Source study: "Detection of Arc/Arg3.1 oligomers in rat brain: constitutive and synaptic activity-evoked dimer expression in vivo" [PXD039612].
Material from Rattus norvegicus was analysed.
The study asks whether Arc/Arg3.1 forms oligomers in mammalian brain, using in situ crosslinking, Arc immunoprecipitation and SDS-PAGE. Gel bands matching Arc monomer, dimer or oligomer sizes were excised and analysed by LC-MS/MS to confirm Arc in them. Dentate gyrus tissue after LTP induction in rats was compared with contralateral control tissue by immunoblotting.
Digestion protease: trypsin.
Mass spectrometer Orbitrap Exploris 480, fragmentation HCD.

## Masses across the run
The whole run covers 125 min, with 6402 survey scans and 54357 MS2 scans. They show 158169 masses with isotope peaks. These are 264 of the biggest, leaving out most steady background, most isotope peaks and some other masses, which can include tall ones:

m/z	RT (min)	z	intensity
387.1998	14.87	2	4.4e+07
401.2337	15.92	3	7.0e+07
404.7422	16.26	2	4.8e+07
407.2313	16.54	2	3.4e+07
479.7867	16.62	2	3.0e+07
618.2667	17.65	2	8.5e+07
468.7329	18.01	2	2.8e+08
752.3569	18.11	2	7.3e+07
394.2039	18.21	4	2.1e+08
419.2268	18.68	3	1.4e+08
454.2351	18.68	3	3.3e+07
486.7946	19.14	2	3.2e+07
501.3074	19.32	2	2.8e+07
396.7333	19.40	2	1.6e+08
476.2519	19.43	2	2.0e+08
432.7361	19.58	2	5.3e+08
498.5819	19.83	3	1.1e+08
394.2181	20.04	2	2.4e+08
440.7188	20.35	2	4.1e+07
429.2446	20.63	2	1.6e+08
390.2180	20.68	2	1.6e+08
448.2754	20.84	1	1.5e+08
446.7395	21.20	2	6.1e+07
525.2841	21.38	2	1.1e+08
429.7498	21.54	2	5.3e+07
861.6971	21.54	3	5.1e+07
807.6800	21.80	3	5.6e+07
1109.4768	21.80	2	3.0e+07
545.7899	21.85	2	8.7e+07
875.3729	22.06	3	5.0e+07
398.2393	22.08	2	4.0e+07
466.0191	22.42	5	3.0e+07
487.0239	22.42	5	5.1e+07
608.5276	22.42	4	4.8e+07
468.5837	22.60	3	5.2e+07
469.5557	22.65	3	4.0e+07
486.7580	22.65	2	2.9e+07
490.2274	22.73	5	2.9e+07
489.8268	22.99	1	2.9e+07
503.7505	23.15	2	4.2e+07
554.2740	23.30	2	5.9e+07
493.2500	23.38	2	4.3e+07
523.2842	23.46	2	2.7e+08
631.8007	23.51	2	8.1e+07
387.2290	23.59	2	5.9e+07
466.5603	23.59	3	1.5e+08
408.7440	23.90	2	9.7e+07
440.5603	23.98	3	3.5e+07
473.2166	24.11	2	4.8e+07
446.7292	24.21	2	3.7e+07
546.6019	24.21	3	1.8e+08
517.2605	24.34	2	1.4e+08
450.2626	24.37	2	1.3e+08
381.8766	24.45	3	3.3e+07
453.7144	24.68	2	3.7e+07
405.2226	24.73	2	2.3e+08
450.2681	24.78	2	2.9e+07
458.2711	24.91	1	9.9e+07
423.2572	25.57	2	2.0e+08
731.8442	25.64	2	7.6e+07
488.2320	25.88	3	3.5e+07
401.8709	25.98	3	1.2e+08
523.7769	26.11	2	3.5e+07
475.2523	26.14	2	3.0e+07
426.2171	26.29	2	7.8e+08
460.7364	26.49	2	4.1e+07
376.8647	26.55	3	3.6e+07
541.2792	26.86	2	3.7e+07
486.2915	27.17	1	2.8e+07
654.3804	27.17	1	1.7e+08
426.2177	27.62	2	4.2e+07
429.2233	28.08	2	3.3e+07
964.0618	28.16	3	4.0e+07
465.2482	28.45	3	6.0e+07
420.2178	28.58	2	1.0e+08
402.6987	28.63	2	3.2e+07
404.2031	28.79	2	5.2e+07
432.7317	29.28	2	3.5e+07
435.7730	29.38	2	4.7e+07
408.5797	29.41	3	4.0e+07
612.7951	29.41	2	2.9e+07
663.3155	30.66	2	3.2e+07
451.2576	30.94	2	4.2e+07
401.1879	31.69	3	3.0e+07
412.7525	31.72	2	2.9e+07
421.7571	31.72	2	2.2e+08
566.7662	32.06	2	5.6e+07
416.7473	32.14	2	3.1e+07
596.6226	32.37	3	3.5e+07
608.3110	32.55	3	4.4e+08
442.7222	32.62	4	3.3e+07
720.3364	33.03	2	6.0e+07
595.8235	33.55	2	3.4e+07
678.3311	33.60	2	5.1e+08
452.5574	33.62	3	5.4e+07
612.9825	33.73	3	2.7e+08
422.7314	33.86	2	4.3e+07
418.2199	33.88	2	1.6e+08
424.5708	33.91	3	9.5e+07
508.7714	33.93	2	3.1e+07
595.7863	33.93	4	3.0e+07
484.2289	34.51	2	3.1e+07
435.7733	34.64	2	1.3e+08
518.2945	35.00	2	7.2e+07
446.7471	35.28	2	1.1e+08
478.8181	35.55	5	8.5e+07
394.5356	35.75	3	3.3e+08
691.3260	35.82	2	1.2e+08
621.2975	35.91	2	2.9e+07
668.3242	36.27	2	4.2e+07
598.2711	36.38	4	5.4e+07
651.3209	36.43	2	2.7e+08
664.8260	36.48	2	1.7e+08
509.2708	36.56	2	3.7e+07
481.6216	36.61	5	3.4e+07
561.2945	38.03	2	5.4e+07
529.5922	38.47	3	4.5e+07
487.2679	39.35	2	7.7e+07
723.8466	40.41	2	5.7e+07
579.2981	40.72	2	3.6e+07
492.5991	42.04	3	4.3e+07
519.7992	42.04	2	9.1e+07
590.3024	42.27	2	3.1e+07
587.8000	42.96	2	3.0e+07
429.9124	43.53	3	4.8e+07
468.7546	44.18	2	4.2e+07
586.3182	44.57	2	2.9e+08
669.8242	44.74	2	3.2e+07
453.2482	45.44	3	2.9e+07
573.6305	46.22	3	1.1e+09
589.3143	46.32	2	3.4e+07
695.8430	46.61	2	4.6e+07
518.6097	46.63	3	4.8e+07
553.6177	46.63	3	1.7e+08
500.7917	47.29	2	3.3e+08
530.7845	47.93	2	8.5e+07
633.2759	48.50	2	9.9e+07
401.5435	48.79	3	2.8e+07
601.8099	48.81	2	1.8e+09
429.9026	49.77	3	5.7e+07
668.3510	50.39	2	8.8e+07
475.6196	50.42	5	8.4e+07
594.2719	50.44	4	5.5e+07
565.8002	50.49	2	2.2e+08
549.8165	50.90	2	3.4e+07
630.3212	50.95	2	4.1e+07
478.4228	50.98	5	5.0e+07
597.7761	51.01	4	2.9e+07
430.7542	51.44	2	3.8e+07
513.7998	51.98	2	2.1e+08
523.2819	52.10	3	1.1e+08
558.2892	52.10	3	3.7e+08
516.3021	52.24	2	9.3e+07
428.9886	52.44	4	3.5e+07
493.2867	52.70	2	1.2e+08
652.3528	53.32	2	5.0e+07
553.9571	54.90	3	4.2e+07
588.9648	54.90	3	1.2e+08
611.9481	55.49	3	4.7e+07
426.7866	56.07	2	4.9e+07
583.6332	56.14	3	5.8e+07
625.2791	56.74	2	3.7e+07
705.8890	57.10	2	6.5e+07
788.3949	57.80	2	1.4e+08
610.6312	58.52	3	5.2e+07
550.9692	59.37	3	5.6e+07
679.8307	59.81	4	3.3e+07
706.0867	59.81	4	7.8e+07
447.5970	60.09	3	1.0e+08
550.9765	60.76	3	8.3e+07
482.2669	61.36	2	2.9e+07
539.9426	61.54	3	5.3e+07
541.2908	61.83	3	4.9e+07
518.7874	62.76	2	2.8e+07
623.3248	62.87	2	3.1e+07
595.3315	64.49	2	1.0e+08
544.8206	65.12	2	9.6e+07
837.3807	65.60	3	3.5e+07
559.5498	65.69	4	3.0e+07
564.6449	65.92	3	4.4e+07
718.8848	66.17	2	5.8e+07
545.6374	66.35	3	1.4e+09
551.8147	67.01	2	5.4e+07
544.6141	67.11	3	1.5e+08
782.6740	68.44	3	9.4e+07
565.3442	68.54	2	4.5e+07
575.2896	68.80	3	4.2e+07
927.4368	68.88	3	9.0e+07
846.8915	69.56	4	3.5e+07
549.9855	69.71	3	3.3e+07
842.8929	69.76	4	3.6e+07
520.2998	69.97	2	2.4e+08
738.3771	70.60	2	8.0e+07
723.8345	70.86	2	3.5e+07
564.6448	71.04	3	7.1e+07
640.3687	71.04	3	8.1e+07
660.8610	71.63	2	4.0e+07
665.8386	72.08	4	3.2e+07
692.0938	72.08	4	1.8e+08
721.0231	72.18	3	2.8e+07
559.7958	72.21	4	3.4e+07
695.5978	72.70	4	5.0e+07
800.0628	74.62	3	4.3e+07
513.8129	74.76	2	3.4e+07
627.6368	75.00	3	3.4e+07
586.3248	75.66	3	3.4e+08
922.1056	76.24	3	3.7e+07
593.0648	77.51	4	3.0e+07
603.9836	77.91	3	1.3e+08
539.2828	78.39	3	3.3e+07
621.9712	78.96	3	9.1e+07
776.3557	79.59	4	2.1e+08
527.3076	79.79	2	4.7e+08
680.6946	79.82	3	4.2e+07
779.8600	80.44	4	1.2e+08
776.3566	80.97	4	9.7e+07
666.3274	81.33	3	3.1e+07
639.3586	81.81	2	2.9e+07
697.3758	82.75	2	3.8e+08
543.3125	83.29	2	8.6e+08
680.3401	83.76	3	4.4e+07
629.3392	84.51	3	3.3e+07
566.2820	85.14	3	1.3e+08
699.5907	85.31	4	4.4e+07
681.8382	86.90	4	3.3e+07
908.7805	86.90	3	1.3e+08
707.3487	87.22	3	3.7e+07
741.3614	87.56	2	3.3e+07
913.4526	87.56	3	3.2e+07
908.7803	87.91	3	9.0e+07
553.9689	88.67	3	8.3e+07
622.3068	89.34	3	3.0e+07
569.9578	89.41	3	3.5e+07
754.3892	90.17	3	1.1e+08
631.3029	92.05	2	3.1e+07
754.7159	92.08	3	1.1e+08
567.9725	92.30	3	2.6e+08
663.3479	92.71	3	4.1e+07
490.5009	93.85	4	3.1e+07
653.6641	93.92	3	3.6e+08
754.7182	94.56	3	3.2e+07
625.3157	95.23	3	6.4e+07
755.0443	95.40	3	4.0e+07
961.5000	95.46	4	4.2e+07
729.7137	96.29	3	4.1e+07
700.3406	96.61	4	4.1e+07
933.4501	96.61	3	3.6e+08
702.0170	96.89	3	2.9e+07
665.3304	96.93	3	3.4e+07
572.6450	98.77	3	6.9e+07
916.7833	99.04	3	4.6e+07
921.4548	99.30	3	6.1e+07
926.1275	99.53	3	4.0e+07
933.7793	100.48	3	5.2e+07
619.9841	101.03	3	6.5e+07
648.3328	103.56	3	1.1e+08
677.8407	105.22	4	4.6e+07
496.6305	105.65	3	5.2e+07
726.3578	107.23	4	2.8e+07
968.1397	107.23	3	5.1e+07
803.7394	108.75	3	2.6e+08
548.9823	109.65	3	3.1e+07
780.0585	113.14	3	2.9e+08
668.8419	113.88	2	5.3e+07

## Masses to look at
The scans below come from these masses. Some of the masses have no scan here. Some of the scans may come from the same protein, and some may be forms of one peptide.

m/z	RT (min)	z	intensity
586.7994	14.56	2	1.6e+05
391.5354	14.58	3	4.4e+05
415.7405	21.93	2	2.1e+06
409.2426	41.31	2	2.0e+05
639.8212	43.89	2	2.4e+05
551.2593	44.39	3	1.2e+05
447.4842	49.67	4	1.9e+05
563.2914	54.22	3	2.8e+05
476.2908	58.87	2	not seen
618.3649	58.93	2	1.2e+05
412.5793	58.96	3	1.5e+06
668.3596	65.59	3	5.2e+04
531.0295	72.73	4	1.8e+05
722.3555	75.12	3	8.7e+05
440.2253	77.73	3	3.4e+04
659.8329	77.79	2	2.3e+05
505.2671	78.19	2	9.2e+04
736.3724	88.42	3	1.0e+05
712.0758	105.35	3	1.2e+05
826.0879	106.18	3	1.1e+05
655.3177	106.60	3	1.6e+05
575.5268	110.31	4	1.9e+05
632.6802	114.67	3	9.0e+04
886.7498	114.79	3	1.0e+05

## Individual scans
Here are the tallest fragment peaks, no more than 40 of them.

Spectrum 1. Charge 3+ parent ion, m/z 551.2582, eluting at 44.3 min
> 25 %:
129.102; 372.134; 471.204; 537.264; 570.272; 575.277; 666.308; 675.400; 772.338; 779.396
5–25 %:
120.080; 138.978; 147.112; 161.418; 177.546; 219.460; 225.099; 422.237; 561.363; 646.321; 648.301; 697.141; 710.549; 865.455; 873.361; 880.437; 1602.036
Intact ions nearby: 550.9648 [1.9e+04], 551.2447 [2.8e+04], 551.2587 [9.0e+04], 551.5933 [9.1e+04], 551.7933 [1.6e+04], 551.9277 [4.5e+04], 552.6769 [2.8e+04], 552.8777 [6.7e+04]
Assigned peaks: y1 +K 147.112; y3 +FQ 422.237; y4 +D 537.264; y5 +E 666.308; y6 +L 779.396; y7 +T 880.437; b2 +SH 225.099; b3 +M[Oxidation] 372.134; b4 +V 471.204; b5 +V 570.272; b7 +SD 772.338; b8 +T 873.361; y1-H2O 129.102; y5-H2O 648.301; Imm-F 120.080
Sequence: SHM[Oxidation]VVSDTLEDFQK
Reliability: 0.99
Alternatives: none
Source protein: Bifunctional glutamate/proline--tRNA ligase (Eprs1, A0A8I6GJ92)

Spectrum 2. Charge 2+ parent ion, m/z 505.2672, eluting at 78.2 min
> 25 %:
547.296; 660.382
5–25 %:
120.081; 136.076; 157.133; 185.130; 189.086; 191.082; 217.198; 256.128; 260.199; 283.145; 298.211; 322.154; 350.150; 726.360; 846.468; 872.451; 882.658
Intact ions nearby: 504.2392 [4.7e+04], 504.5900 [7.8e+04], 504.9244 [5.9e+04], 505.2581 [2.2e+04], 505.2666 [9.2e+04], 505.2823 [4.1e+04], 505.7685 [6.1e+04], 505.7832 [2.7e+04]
Assigned peaks: y4 547.296; y5 +I 660.382; y6 +W 846.468; b2 +YW 350.150; a2 322.154; Imm-Y 136.076
Sequence: YWIC[Carbamidomethyl]LVR
Reliability: 0.70
Alternatives: none
Source protein: Cytoskeleton associated protein 2 (Ckap2, D3ZPD0), if the peptide is right

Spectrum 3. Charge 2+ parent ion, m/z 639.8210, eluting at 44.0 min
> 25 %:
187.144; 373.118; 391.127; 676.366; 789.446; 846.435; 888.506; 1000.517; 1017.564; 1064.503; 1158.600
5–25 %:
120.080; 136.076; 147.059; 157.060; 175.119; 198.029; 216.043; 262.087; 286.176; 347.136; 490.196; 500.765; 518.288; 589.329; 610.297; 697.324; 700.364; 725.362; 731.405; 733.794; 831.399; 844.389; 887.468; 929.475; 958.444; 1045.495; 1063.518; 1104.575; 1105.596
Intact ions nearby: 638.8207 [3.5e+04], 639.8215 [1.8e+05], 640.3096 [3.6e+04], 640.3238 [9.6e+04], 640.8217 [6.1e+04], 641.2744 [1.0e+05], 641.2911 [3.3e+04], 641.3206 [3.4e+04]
Assigned peaks: y1 +R 175.119; y4 +TEL 518.288; y5 +A 589.329; y6 +S 676.366; y7 +L 789.446; y8 +V 888.506; y9 +E 1017.564; y10 +S 1104.575; b2 +C[Propionamide]S 262.087; b3 +E 391.127; b4 +V 490.196; y9-NH3 1000.517; y9-NH3++ 500.765; b3-H2O 373.118; b8-H2O 844.389; a1 147.059
Sequence: C[Propionamide]SEVLSATELR
Reliability: 0.90
Alternatives: none
Source protein: Kazrin (Kazn, Q5FWS6)

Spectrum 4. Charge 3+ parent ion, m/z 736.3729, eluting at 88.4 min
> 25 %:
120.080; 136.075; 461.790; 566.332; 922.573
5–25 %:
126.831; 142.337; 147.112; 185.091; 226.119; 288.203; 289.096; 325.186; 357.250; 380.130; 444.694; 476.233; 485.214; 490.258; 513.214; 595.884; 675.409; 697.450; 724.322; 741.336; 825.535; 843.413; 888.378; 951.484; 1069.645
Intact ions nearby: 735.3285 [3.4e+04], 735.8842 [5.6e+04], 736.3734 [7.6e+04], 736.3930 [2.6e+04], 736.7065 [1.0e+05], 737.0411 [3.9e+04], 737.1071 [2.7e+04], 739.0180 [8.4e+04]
Assigned peaks: y1 +K 147.112; y3 +PL 357.250; y6 +VQL 697.450; y7 +Q 825.535; y8 +P 922.573; y8++ 461.790; y9 +F 1069.645; b2 +C[Propionamide]N 289.096; b4 +PV 485.214; b7 +QGA 741.336; b8 +M[Oxidation] 888.378; y17-NH3++ 951.484; b7-NH3 724.322; internal PQ 226.119; internal PVQ 325.186; internal PQVQL 566.332; Imm-F 120.080; Imm-Y 136.075
Sequence: C[Propionamide]NPVQGAM[Oxidation]YSFPQVQLPLK
Reliability: 0.75
Alternatives: none
Source protein: Alanine aminotransferase 1 (Gpt, P25409), if the peptide is right

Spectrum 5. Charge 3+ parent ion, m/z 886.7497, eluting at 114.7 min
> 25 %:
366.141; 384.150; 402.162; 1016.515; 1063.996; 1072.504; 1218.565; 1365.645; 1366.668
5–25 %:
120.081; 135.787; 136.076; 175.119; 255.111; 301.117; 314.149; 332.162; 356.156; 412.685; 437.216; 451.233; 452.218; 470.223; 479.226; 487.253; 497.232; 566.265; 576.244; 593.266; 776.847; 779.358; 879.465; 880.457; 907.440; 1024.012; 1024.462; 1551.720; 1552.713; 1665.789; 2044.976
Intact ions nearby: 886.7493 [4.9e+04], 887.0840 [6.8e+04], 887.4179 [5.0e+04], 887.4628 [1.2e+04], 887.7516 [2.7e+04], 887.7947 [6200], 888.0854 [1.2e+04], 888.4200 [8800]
Assigned peaks: y1 +R 175.119; y3 +FD 437.216; y4 +E 566.265; y7 +SLL 879.465; y8 +H 1016.515; y10 +SD 1218.565; y11 +F 1365.645; y12 +W 1551.720; y13 +N 1665.789; y17++ 1072.504; b3 +EGN 301.117; b4 +T 402.162; y17-NH3++ 1063.996; b4-H2O 384.150; b5-H2O 497.232; internal PSF-H2O 314.149; internal PSF 332.162; internal PSFFNW 779.358; Imm-F 120.081; y12 13C 1552.713
Sequence: EGNTIPSFFNWFSDHSLLEFDR
Reliability: 0.99
Alternatives: none
Source protein: RCG19966 (Tspyl4, F7EPM0)

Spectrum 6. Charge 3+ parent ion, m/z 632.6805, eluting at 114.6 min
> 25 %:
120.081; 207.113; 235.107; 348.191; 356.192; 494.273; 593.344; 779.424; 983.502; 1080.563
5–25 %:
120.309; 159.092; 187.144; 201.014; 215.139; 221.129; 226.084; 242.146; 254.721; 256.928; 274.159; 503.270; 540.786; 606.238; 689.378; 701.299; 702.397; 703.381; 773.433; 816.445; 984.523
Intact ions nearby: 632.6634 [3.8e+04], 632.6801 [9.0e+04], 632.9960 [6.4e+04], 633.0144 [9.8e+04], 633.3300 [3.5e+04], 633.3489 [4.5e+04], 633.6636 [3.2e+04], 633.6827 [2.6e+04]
Assigned peaks: y4 494.273; y5 +V 593.344; y6 +W 779.424; y8 +GF 983.502; y9 +P 1080.563; y9++ 540.786; b2 +SF 235.107; b3 +I 348.191; b6 +IQN 703.381; a2 207.113; internal IQN 356.192; Imm-F 120.081; Imm-W 159.092
Sequence: SFIIQNIPGFWVTAFR
Reliability: 0.99
Alternatives: none
Source protein: RCG19966 (Tspyl4, F7EPM0)

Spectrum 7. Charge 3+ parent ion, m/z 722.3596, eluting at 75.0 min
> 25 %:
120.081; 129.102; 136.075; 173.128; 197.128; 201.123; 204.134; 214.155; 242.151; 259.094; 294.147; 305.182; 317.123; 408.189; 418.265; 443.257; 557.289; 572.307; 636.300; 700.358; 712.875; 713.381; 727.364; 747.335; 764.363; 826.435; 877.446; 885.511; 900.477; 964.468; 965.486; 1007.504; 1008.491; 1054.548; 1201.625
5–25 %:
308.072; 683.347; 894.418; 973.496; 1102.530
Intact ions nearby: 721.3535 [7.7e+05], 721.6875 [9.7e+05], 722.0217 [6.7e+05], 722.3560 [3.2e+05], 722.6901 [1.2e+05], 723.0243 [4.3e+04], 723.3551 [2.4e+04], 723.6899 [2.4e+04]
Assigned peaks: y2 +M[Oxidation]K 294.147; y3 +N 408.189; y5 +DI 636.300; y6 +Q 764.363; y7 +L 877.446; y8 +S 964.468; b2 +VT 201.123; b5 +QLD 557.289; b9 973.496; b10 +E 1102.530; y1-H2O 129.102; y5-CH4SO 572.307; y6-CH4SO 700.358; y6-NH3 747.335; y8-CH4SO 900.477; b7-H2O 727.364; b8-H2O 826.435; a2 173.128
Sequence: VTQLDSTVEEVSLQDINM[Oxidation]K
Reliability: 0.99
Alternatives: none
Source protein: Wiskott-Aldrich syndrome protein family member (Wasf3, M0R7F3)

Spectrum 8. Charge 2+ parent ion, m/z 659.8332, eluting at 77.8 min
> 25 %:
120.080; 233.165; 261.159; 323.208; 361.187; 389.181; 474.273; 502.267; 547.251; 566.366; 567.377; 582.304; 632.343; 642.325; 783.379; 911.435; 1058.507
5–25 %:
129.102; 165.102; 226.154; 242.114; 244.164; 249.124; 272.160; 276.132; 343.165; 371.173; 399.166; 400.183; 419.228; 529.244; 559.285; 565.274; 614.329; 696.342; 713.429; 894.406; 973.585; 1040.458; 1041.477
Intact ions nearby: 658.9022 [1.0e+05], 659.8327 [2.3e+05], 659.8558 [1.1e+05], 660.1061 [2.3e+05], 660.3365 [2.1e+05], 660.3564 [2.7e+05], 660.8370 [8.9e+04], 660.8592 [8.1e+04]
Assigned peaks: y4 582.304; y5 +N 696.342; y6 +S 783.379; y7 +Q 911.435; y8 +F 1058.507; b2 +FI 261.159; y4-NH3 565.274; y7-NH3 894.406; y8-NH3 1041.477; a2 233.165; Imm-F 120.080
Sequence: FIFQSNPYFR
Reliability: 0.99
Alternatives: none
Source protein: RCG19966 (Tspyl4, F7EPM0)

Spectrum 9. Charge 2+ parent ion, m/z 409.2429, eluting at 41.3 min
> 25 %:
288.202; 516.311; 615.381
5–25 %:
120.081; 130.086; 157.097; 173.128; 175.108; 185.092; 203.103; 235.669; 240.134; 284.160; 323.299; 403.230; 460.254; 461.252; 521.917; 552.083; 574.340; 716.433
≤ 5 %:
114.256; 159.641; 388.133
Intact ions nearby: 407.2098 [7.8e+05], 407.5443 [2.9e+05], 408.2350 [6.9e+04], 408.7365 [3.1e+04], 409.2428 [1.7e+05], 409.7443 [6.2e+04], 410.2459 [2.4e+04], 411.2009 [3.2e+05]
Assigned peaks: y2 +LR 288.202; y3 +D 403.230; y4 +L 516.311; y5 +V 615.381; y6 +T 716.433; b2 +TT 203.103; b2-H2O 185.092; b3-H2O 284.160; a2 175.108
Sequence: TTVLDLR
Reliability: 0.99
Alternatives: none
Source protein: AMSH-like protease (Stambpl1, M0RA63)

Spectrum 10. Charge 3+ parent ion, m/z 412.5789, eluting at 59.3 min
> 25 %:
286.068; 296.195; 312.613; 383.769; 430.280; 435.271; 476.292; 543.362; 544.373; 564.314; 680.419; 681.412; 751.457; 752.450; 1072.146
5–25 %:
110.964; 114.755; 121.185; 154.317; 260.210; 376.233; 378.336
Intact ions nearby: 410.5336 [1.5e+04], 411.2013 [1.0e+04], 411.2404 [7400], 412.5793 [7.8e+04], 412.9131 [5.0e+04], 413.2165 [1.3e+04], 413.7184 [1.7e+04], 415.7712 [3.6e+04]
Assigned peaks: y4 430.280; y5 +L 543.362; y6 +H 680.419; y7 +A 751.457; y7++ 376.233; y9++ +SI 476.292; internal IAHL 435.271
Sequence: GNISIAHLLAAR
Reliability: 0.90
Alternatives: none
Source protein: Protein FAM98A (Fam98a, Q5FWT1)

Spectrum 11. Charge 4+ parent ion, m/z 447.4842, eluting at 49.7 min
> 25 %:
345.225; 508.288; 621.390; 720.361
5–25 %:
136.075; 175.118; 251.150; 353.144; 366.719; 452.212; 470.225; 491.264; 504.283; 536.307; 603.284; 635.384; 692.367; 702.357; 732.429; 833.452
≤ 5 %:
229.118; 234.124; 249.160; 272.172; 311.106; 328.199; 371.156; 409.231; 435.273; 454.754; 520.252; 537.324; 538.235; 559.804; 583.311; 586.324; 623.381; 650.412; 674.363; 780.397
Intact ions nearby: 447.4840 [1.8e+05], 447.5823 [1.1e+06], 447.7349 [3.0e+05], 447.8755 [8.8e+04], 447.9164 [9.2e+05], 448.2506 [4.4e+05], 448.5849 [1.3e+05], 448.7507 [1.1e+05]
Assigned peaks: y1 +R 175.118; y2 +P 272.172; y3 +H 409.231; y4 +K 537.324; y5 +L 650.412; y7++ +EE 454.754; y8++ +V 504.283; b2 +YM[Oxidation] 311.106; b4 +IN 538.235; y9-H2O++ 559.804; Imm-Y 136.075
Sequence: YM[Oxidation]INLEVEELKHPR
Reliability: 0.90
Alternatives: none
Source protein: RCG19966 (Tspyl4, F7EPM0)

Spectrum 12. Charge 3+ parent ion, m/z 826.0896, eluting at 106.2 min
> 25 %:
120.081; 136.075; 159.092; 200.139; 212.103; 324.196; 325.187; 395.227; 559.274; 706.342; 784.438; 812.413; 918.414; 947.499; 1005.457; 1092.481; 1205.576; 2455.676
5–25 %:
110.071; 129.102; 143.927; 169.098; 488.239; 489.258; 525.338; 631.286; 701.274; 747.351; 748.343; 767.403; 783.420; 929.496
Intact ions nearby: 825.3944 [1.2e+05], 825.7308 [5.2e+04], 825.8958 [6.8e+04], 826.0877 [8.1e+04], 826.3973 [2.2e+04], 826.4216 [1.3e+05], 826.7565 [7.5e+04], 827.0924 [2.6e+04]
Assigned peaks: y5 559.274; y6 +F 706.342; y8 +PD 918.414; y9 +S 1005.457; y10 +S 1092.481; y11 +L 1205.576; b5 525.338; b7 +C[Carbamidomethyl]V 784.438; b8 +Y 947.499; y1-H2O 129.102; b3-NH3 324.196; b4-NH3 395.227; b7-NH3 767.403; b8-H2O 929.496; a2 200.139; internal PN 212.103; internal PNL 325.187; internal PDFPED 701.274; Imm-F 120.081; Imm-Y 136.075
Sequence: QVLALC[Carbamidomethyl]VYPNLLSSPDFPEDAK
Reliability: 0.90
Alternatives: none
Source protein: Alanine aminotransferase 1 (Gpt, P25409)

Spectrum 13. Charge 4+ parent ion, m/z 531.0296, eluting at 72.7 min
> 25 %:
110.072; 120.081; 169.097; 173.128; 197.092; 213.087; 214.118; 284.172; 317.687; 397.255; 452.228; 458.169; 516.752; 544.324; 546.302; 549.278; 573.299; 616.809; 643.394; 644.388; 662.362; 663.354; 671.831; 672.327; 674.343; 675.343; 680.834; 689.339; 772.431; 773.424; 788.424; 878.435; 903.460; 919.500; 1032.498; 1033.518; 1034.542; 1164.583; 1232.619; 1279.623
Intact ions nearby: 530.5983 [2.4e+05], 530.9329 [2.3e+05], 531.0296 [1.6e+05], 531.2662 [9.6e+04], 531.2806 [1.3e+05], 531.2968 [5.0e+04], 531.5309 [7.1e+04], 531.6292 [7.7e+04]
Assigned peaks: y4 546.302; y5 +E 675.343; y6 +L 788.424; y7 +D 903.460; y8 +E 1032.498; y8++ 516.752; y9++ +L 573.299; y10 +S 1232.619; y10++ 616.809; y11++ +Q 680.834; b4 452.228; b5 +P 549.278; b6 +I 662.362; y11-H2O++ 671.831; y11-NH3++ 672.327; a2 173.128; Imm-H 110.072
Sequence: SLHNPIVQSLEDLEDQKR
Reliability: 0.99
Alternatives: none
Source protein: Kazrin (Kazn, Q5FWS6)
Likely also present: VNPDMNFEVFIHK, charge 3, m/z 530.60; its peaks: b2 214.118; y2 284.172; y3 397.255; y4 544.324; y5 643.394; y6 772.431; y7 919.500; y9 1164.583; y10 1279.623

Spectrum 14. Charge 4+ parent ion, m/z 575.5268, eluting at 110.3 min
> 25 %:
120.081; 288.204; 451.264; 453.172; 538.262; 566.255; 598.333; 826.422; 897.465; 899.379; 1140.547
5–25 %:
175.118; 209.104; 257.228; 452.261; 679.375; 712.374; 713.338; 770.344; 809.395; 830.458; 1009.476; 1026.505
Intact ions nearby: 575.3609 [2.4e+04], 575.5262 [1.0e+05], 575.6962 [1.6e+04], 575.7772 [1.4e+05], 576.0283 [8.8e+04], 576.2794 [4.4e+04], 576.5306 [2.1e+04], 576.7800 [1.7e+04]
Assigned peaks: y1 +R 175.118; y2 +I 288.204; y3 +Y 451.264; y4 +F 598.333; y5 +N 712.374; y6 +N 826.422; y7 +A 897.465; y8 +E 1026.505; y9 +N 1140.547; b2 +HA 209.104; b4 +ED 453.172; b5 +I 566.255; b6 +F 713.338; b7 +G 770.344; b8 +E 899.379; y6-NH3 809.395; y8-NH3 1009.476; a5 538.262; Imm-F 120.081
Sequence: HAEDIFGELFNEANNFYIR
Reliability: 0.99
Alternatives: none
Source protein: Wiskott-Aldrich syndrome protein family member (Wasf3, M0R7F3)

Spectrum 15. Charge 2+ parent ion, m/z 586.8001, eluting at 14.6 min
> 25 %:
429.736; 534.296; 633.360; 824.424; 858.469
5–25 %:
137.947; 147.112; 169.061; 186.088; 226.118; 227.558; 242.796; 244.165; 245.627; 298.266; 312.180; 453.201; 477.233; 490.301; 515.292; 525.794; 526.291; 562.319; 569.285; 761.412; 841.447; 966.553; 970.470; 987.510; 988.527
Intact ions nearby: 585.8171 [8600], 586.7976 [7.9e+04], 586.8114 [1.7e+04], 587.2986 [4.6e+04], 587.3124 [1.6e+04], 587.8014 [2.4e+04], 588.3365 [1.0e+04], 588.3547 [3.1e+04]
Assigned peaks: y2 +HR 312.180; y4 +HI 562.319; y5 +A 633.360; y6 +Q 761.412; y7 +P 858.469; y7++ 429.736; y8 +E 987.510; b2 +GQ 186.088; y7-NH3 841.447; y8-NH3 970.470; b2-NH3 169.061; internal PQ 226.118
Sequence: GQEPQAHIHR
Reliability: 0.99
Alternatives: none
Source protein: RCG19966 (Tspyl4, F7EPM0)

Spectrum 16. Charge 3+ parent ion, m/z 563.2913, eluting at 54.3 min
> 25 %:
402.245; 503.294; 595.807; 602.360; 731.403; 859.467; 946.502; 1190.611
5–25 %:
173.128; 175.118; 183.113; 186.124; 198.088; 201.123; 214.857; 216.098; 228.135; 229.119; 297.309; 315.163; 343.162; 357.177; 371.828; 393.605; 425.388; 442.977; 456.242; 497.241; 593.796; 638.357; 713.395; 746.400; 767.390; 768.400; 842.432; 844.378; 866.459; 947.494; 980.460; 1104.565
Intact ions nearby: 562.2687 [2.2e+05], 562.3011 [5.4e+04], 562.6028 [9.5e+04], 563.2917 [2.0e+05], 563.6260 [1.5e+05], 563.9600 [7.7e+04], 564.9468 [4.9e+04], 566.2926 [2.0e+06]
Assigned peaks: y1 +R 175.118; y3 +NL 402.245; y4 +T 503.294; y5 +V 602.360; y6 +E 731.403; y7 +Q 859.467; y8 +S 946.502; y10 +SA 1104.565; b2 +ID 229.119; b4 +GA 357.177; b5 +V 456.242; y6-H2O 713.395; y7-NH3 842.432; a2 201.123; internal QS-H2O 198.088; internal QS 216.098; internal VQ 228.135; internal DGAV 343.162
Sequence: IDGAVQSASQEVTNLR
Reliability: 0.99
Alternatives: none
Source protein: Kazrin (Kazn, Q5FWS6)

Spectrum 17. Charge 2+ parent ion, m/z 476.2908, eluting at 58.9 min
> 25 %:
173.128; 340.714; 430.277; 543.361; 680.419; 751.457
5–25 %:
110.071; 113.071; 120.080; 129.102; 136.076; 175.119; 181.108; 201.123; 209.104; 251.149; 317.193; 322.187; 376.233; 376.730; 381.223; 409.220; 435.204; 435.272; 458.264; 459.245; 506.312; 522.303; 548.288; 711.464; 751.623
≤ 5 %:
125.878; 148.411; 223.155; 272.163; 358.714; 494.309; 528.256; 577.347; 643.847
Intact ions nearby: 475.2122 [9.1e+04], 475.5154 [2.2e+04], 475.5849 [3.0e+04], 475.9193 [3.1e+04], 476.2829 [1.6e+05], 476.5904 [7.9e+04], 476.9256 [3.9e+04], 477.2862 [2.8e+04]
Compared with scan 10, the neutral mass is about 284.15 Da lighter. Shared peaks include that scan's y4, y5, y6, y7 and y7++.
Assigned peaks: y1 +R 175.119; y3 +AA 317.193; y4 +L 430.277; y5 +L 543.361; y6 +H 680.419; y6++ 340.714; y7 +A 751.457; y7++ 376.233; b2 +SI 201.123; b3 +A 272.163; b4 +H 409.220; b5 +L 522.303; a2 173.128; a4 381.223; a5 494.309; internal AH-CO 181.108; internal AH 209.104; internal HL-CO 223.155; internal HL 251.149; internal IAH 322.187; internal IAHL 435.272; Imm-H 110.071
Sequence: SIAHLLAAR
Reliability: 0.99
Alternatives: none
Source protein: Protein FAM98A (Fam98a, Q5FWT1)

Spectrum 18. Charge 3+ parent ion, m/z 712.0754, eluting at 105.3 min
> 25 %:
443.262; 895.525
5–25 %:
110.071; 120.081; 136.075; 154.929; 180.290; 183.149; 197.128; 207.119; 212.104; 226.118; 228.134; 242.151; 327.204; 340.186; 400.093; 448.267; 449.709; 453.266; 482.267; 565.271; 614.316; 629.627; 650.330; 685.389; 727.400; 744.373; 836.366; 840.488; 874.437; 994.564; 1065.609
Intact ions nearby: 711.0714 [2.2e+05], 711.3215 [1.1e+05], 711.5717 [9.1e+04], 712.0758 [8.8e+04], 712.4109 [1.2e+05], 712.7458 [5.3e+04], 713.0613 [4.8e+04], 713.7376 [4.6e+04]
Assigned peaks: y4 443.262; y6 +EL 685.389; y8 +PL 895.525; y8++ 448.267; b2 +LN 228.134; b3 +V 327.204; b6 +ASE 614.316; b7 +L 727.400; b8 +I 840.488; internal VP 197.128; internal PQ 226.118; internal IQ 242.151; internal PLE 340.186
Sequence: LNVASELIQTAVPLELPQAK
Reliability: 0.90
Alternatives: none
Source protein: Apoptosis, caspase activation inhibitor (Predicted), isoform CRA_a (Aven, A6HP55)

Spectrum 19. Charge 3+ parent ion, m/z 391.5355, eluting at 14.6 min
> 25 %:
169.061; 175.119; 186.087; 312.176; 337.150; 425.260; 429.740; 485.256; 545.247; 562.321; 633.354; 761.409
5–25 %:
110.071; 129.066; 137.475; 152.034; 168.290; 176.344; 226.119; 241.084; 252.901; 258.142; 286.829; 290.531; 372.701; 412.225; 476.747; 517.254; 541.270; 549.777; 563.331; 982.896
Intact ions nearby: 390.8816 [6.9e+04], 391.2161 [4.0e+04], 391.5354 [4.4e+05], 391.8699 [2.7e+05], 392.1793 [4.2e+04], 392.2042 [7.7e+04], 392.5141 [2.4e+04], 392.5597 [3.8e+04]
The same neutral mass as scan 15, in a different charge state and at about the same time. Shared peaks include that scan's b2, y2, y4, y5, y6 and y7++.
Assigned peaks: y1 +R 175.119; y2 +H 312.176; y3 +I 425.260; y4 +H 562.321; y5 +A 633.354; y6 +Q 761.409; y7++ +P 429.740; y7+++ 286.829; b2 +GQ 186.087; y6-NH3++ 372.701; y8-H2O++ 485.256; y9-NH3++ 549.777; b2-NH3 169.061; internal PQ 226.119; Imm-H 110.071
Sequence: GQEPQAHIHR
Reliability: 0.99
Alternatives: none
Source protein: RCG19966 (Tspyl4, F7EPM0)

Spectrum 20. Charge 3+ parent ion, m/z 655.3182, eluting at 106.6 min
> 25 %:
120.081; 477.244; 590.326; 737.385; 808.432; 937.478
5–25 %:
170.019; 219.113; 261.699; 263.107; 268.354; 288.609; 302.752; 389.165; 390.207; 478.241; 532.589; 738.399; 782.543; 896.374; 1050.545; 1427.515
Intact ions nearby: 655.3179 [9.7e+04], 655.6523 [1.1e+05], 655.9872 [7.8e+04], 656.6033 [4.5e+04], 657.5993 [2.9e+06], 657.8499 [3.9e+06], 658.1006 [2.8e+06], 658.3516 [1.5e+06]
Assigned peaks: y4 390.207; y5 +S 477.244; y6 +I 590.326; y7 +F 737.385; y8 +A 808.432; y9 +E 937.478; y10 +L 1050.545; b2 +FA 219.113; b9-H2O 896.374; Imm-F 120.081
Sequence: FAGGDYTTTLEAFISASGR
Reliability: 0.90
Alternatives: none
Source protein: Bifunctional glutamate/proline--tRNA ligase (Eprs1, A0A8I6GJ92)

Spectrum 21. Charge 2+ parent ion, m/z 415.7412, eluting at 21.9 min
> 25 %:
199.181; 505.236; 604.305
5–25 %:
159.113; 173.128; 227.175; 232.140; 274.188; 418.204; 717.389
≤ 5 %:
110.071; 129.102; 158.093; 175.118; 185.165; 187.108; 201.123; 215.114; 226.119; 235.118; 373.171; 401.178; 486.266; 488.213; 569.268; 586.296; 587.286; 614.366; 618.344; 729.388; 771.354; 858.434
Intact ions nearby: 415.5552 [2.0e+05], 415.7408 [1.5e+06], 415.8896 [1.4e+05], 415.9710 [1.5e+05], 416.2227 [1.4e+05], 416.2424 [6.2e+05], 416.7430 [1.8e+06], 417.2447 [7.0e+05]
Assigned peaks: y1 +R 175.118; y2 +G 232.140; y4 +GE 418.204; y5 +S 505.236; y6 +V 604.305; y7 +L 717.389; b2 +LL 227.175; y1-NH3 158.093; y2-NH3 215.114; y4-NH3 401.178; y5-NH3 488.213; y6-H2O 586.296; a2 199.181; internal VS-CO 159.113; internal VS 187.108; internal VSGE 373.171
Sequence: LLVSGEGR
Reliability: 0.99
Alternatives: none
Source protein: Alanine aminotransferase 1 (Gpt, P25409)
Likely also present: SISVEDKPDVR, charge 3, m/z 415.56; its peaks: b2 201.123; y2 274.188; y4 486.266; y5 614.366; y6 729.388; y7 858.434

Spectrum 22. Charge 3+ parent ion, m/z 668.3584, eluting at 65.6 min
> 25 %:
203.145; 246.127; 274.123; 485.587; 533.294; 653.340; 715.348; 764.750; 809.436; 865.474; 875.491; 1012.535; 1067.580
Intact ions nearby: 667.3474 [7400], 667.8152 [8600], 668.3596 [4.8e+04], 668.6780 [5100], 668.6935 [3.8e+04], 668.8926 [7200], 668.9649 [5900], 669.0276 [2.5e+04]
Assigned peaks: y5 533.294; y8 +TLQ 875.491; y9 +H 1012.535; y15++ 865.474; b2 +LC[Carbamidomethyl] 274.123; a2 246.127
Sequence: LC[Carbamidomethyl]LTVYQLHTLQPTSTK
Reliability: 0.90
Alternatives: none
Source protein: Protein rogdi homolog (Rogdi, Q4V7D2)

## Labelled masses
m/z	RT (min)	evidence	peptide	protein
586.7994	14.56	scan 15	GQEPQAHIHR	Tspyl4
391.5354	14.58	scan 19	GQEPQAHIHR	Tspyl4
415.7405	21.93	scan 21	LLVSGEGR	Gpt
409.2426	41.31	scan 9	TTVLDLR	Stambpl1
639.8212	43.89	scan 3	C[Propionamide]SEVLSATELR	Kazn
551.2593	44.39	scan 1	SHM[Oxidation]VVSDTLEDFQK	Eprs1
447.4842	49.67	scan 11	YM[Oxidation]INLEVEELKHPR	Tspyl4
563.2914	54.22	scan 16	IDGAVQSASQEVTNLR	Kazn
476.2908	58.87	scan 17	SIAHLLAAR	Fam98a
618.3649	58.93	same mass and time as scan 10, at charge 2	GNISIAHLLAAR	Fam98a
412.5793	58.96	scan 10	GNISIAHLLAAR	Fam98a
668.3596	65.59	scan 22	LC[Carbamidomethyl]LTVYQLHTLQPTSTK	Rogdi
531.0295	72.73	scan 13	SLHNPIVQSLEDLEDQKR	Kazn
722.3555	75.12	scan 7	VTQLDSTVEEVSLQDINM[Oxidation]K	Wasf3
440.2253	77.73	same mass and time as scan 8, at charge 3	FIFQSNPYFR	Tspyl4
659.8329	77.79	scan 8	FIFQSNPYFR	Tspyl4
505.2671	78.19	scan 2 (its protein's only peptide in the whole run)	YWIC[Carbamidomethyl]LVR (uncertain)	Ckap2, if the peptide is right (rests on one peptide)
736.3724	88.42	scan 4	C[Propionamide]NPVQGAM[Oxidation]YSFPQVQLPLK (uncertain)	Gpt, if the peptide is right
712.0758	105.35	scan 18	LNVASELIQTAVPLELPQAK	Aven
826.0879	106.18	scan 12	QVLALC[Carbamidomethyl]VYPNLLSSPDFPEDAK	Gpt
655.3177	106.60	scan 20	FAGGDYTTTLEAFISASGR	Eprs1
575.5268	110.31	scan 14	HAEDIFGELFNEANNFYIR	Wasf3
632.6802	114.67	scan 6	SFIIQNIPGFWVTAFR	Tspyl4
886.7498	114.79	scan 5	EGNTIPSFFNWFSDHSLLEFDR	Tspyl4

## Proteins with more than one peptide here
- Scans 1 and 20: 2 peptides of Bifunctional glutamate/proline--tRNA ligase (Eprs1, A0A8I6GJ92). These scans cover residues 1223-1241 and 1429-1442 of its 1519 residues.
- Scans 3, 13 and 16: 3 peptides of Kazrin (Kazn, Q5FWS6). These scans cover residues 12-27, 116-126 and 364-381 of its 780 residues.
- Scans 5, 6, 8, 11, 15 and 19: 5 peptides of RCG19966 (Tspyl4, F7EPM0). These scans cover residues 237-252, 271-284, 291-300, 328-337 and 340-361 of its 407 residues.
- Scans 7 and 14: 2 peptides of Wiskott-Aldrich syndrome protein family member (Wasf3, M0R7F3). These scans cover residues 47-65 and 80-98 of its 502 residues.
- Scans 10 and 17: 2 peptides of Protein FAM98A (Fam98a, Q5FWT1). These scans cover residues 261-272 of its 515 residues.
- Scans 12 and 21: 2 peptides of Alanine aminotransferase 1 (Gpt, P25409). These scans cover residues 84-105 and 170-177 of its 496 residues. Scan 4 may belong here too.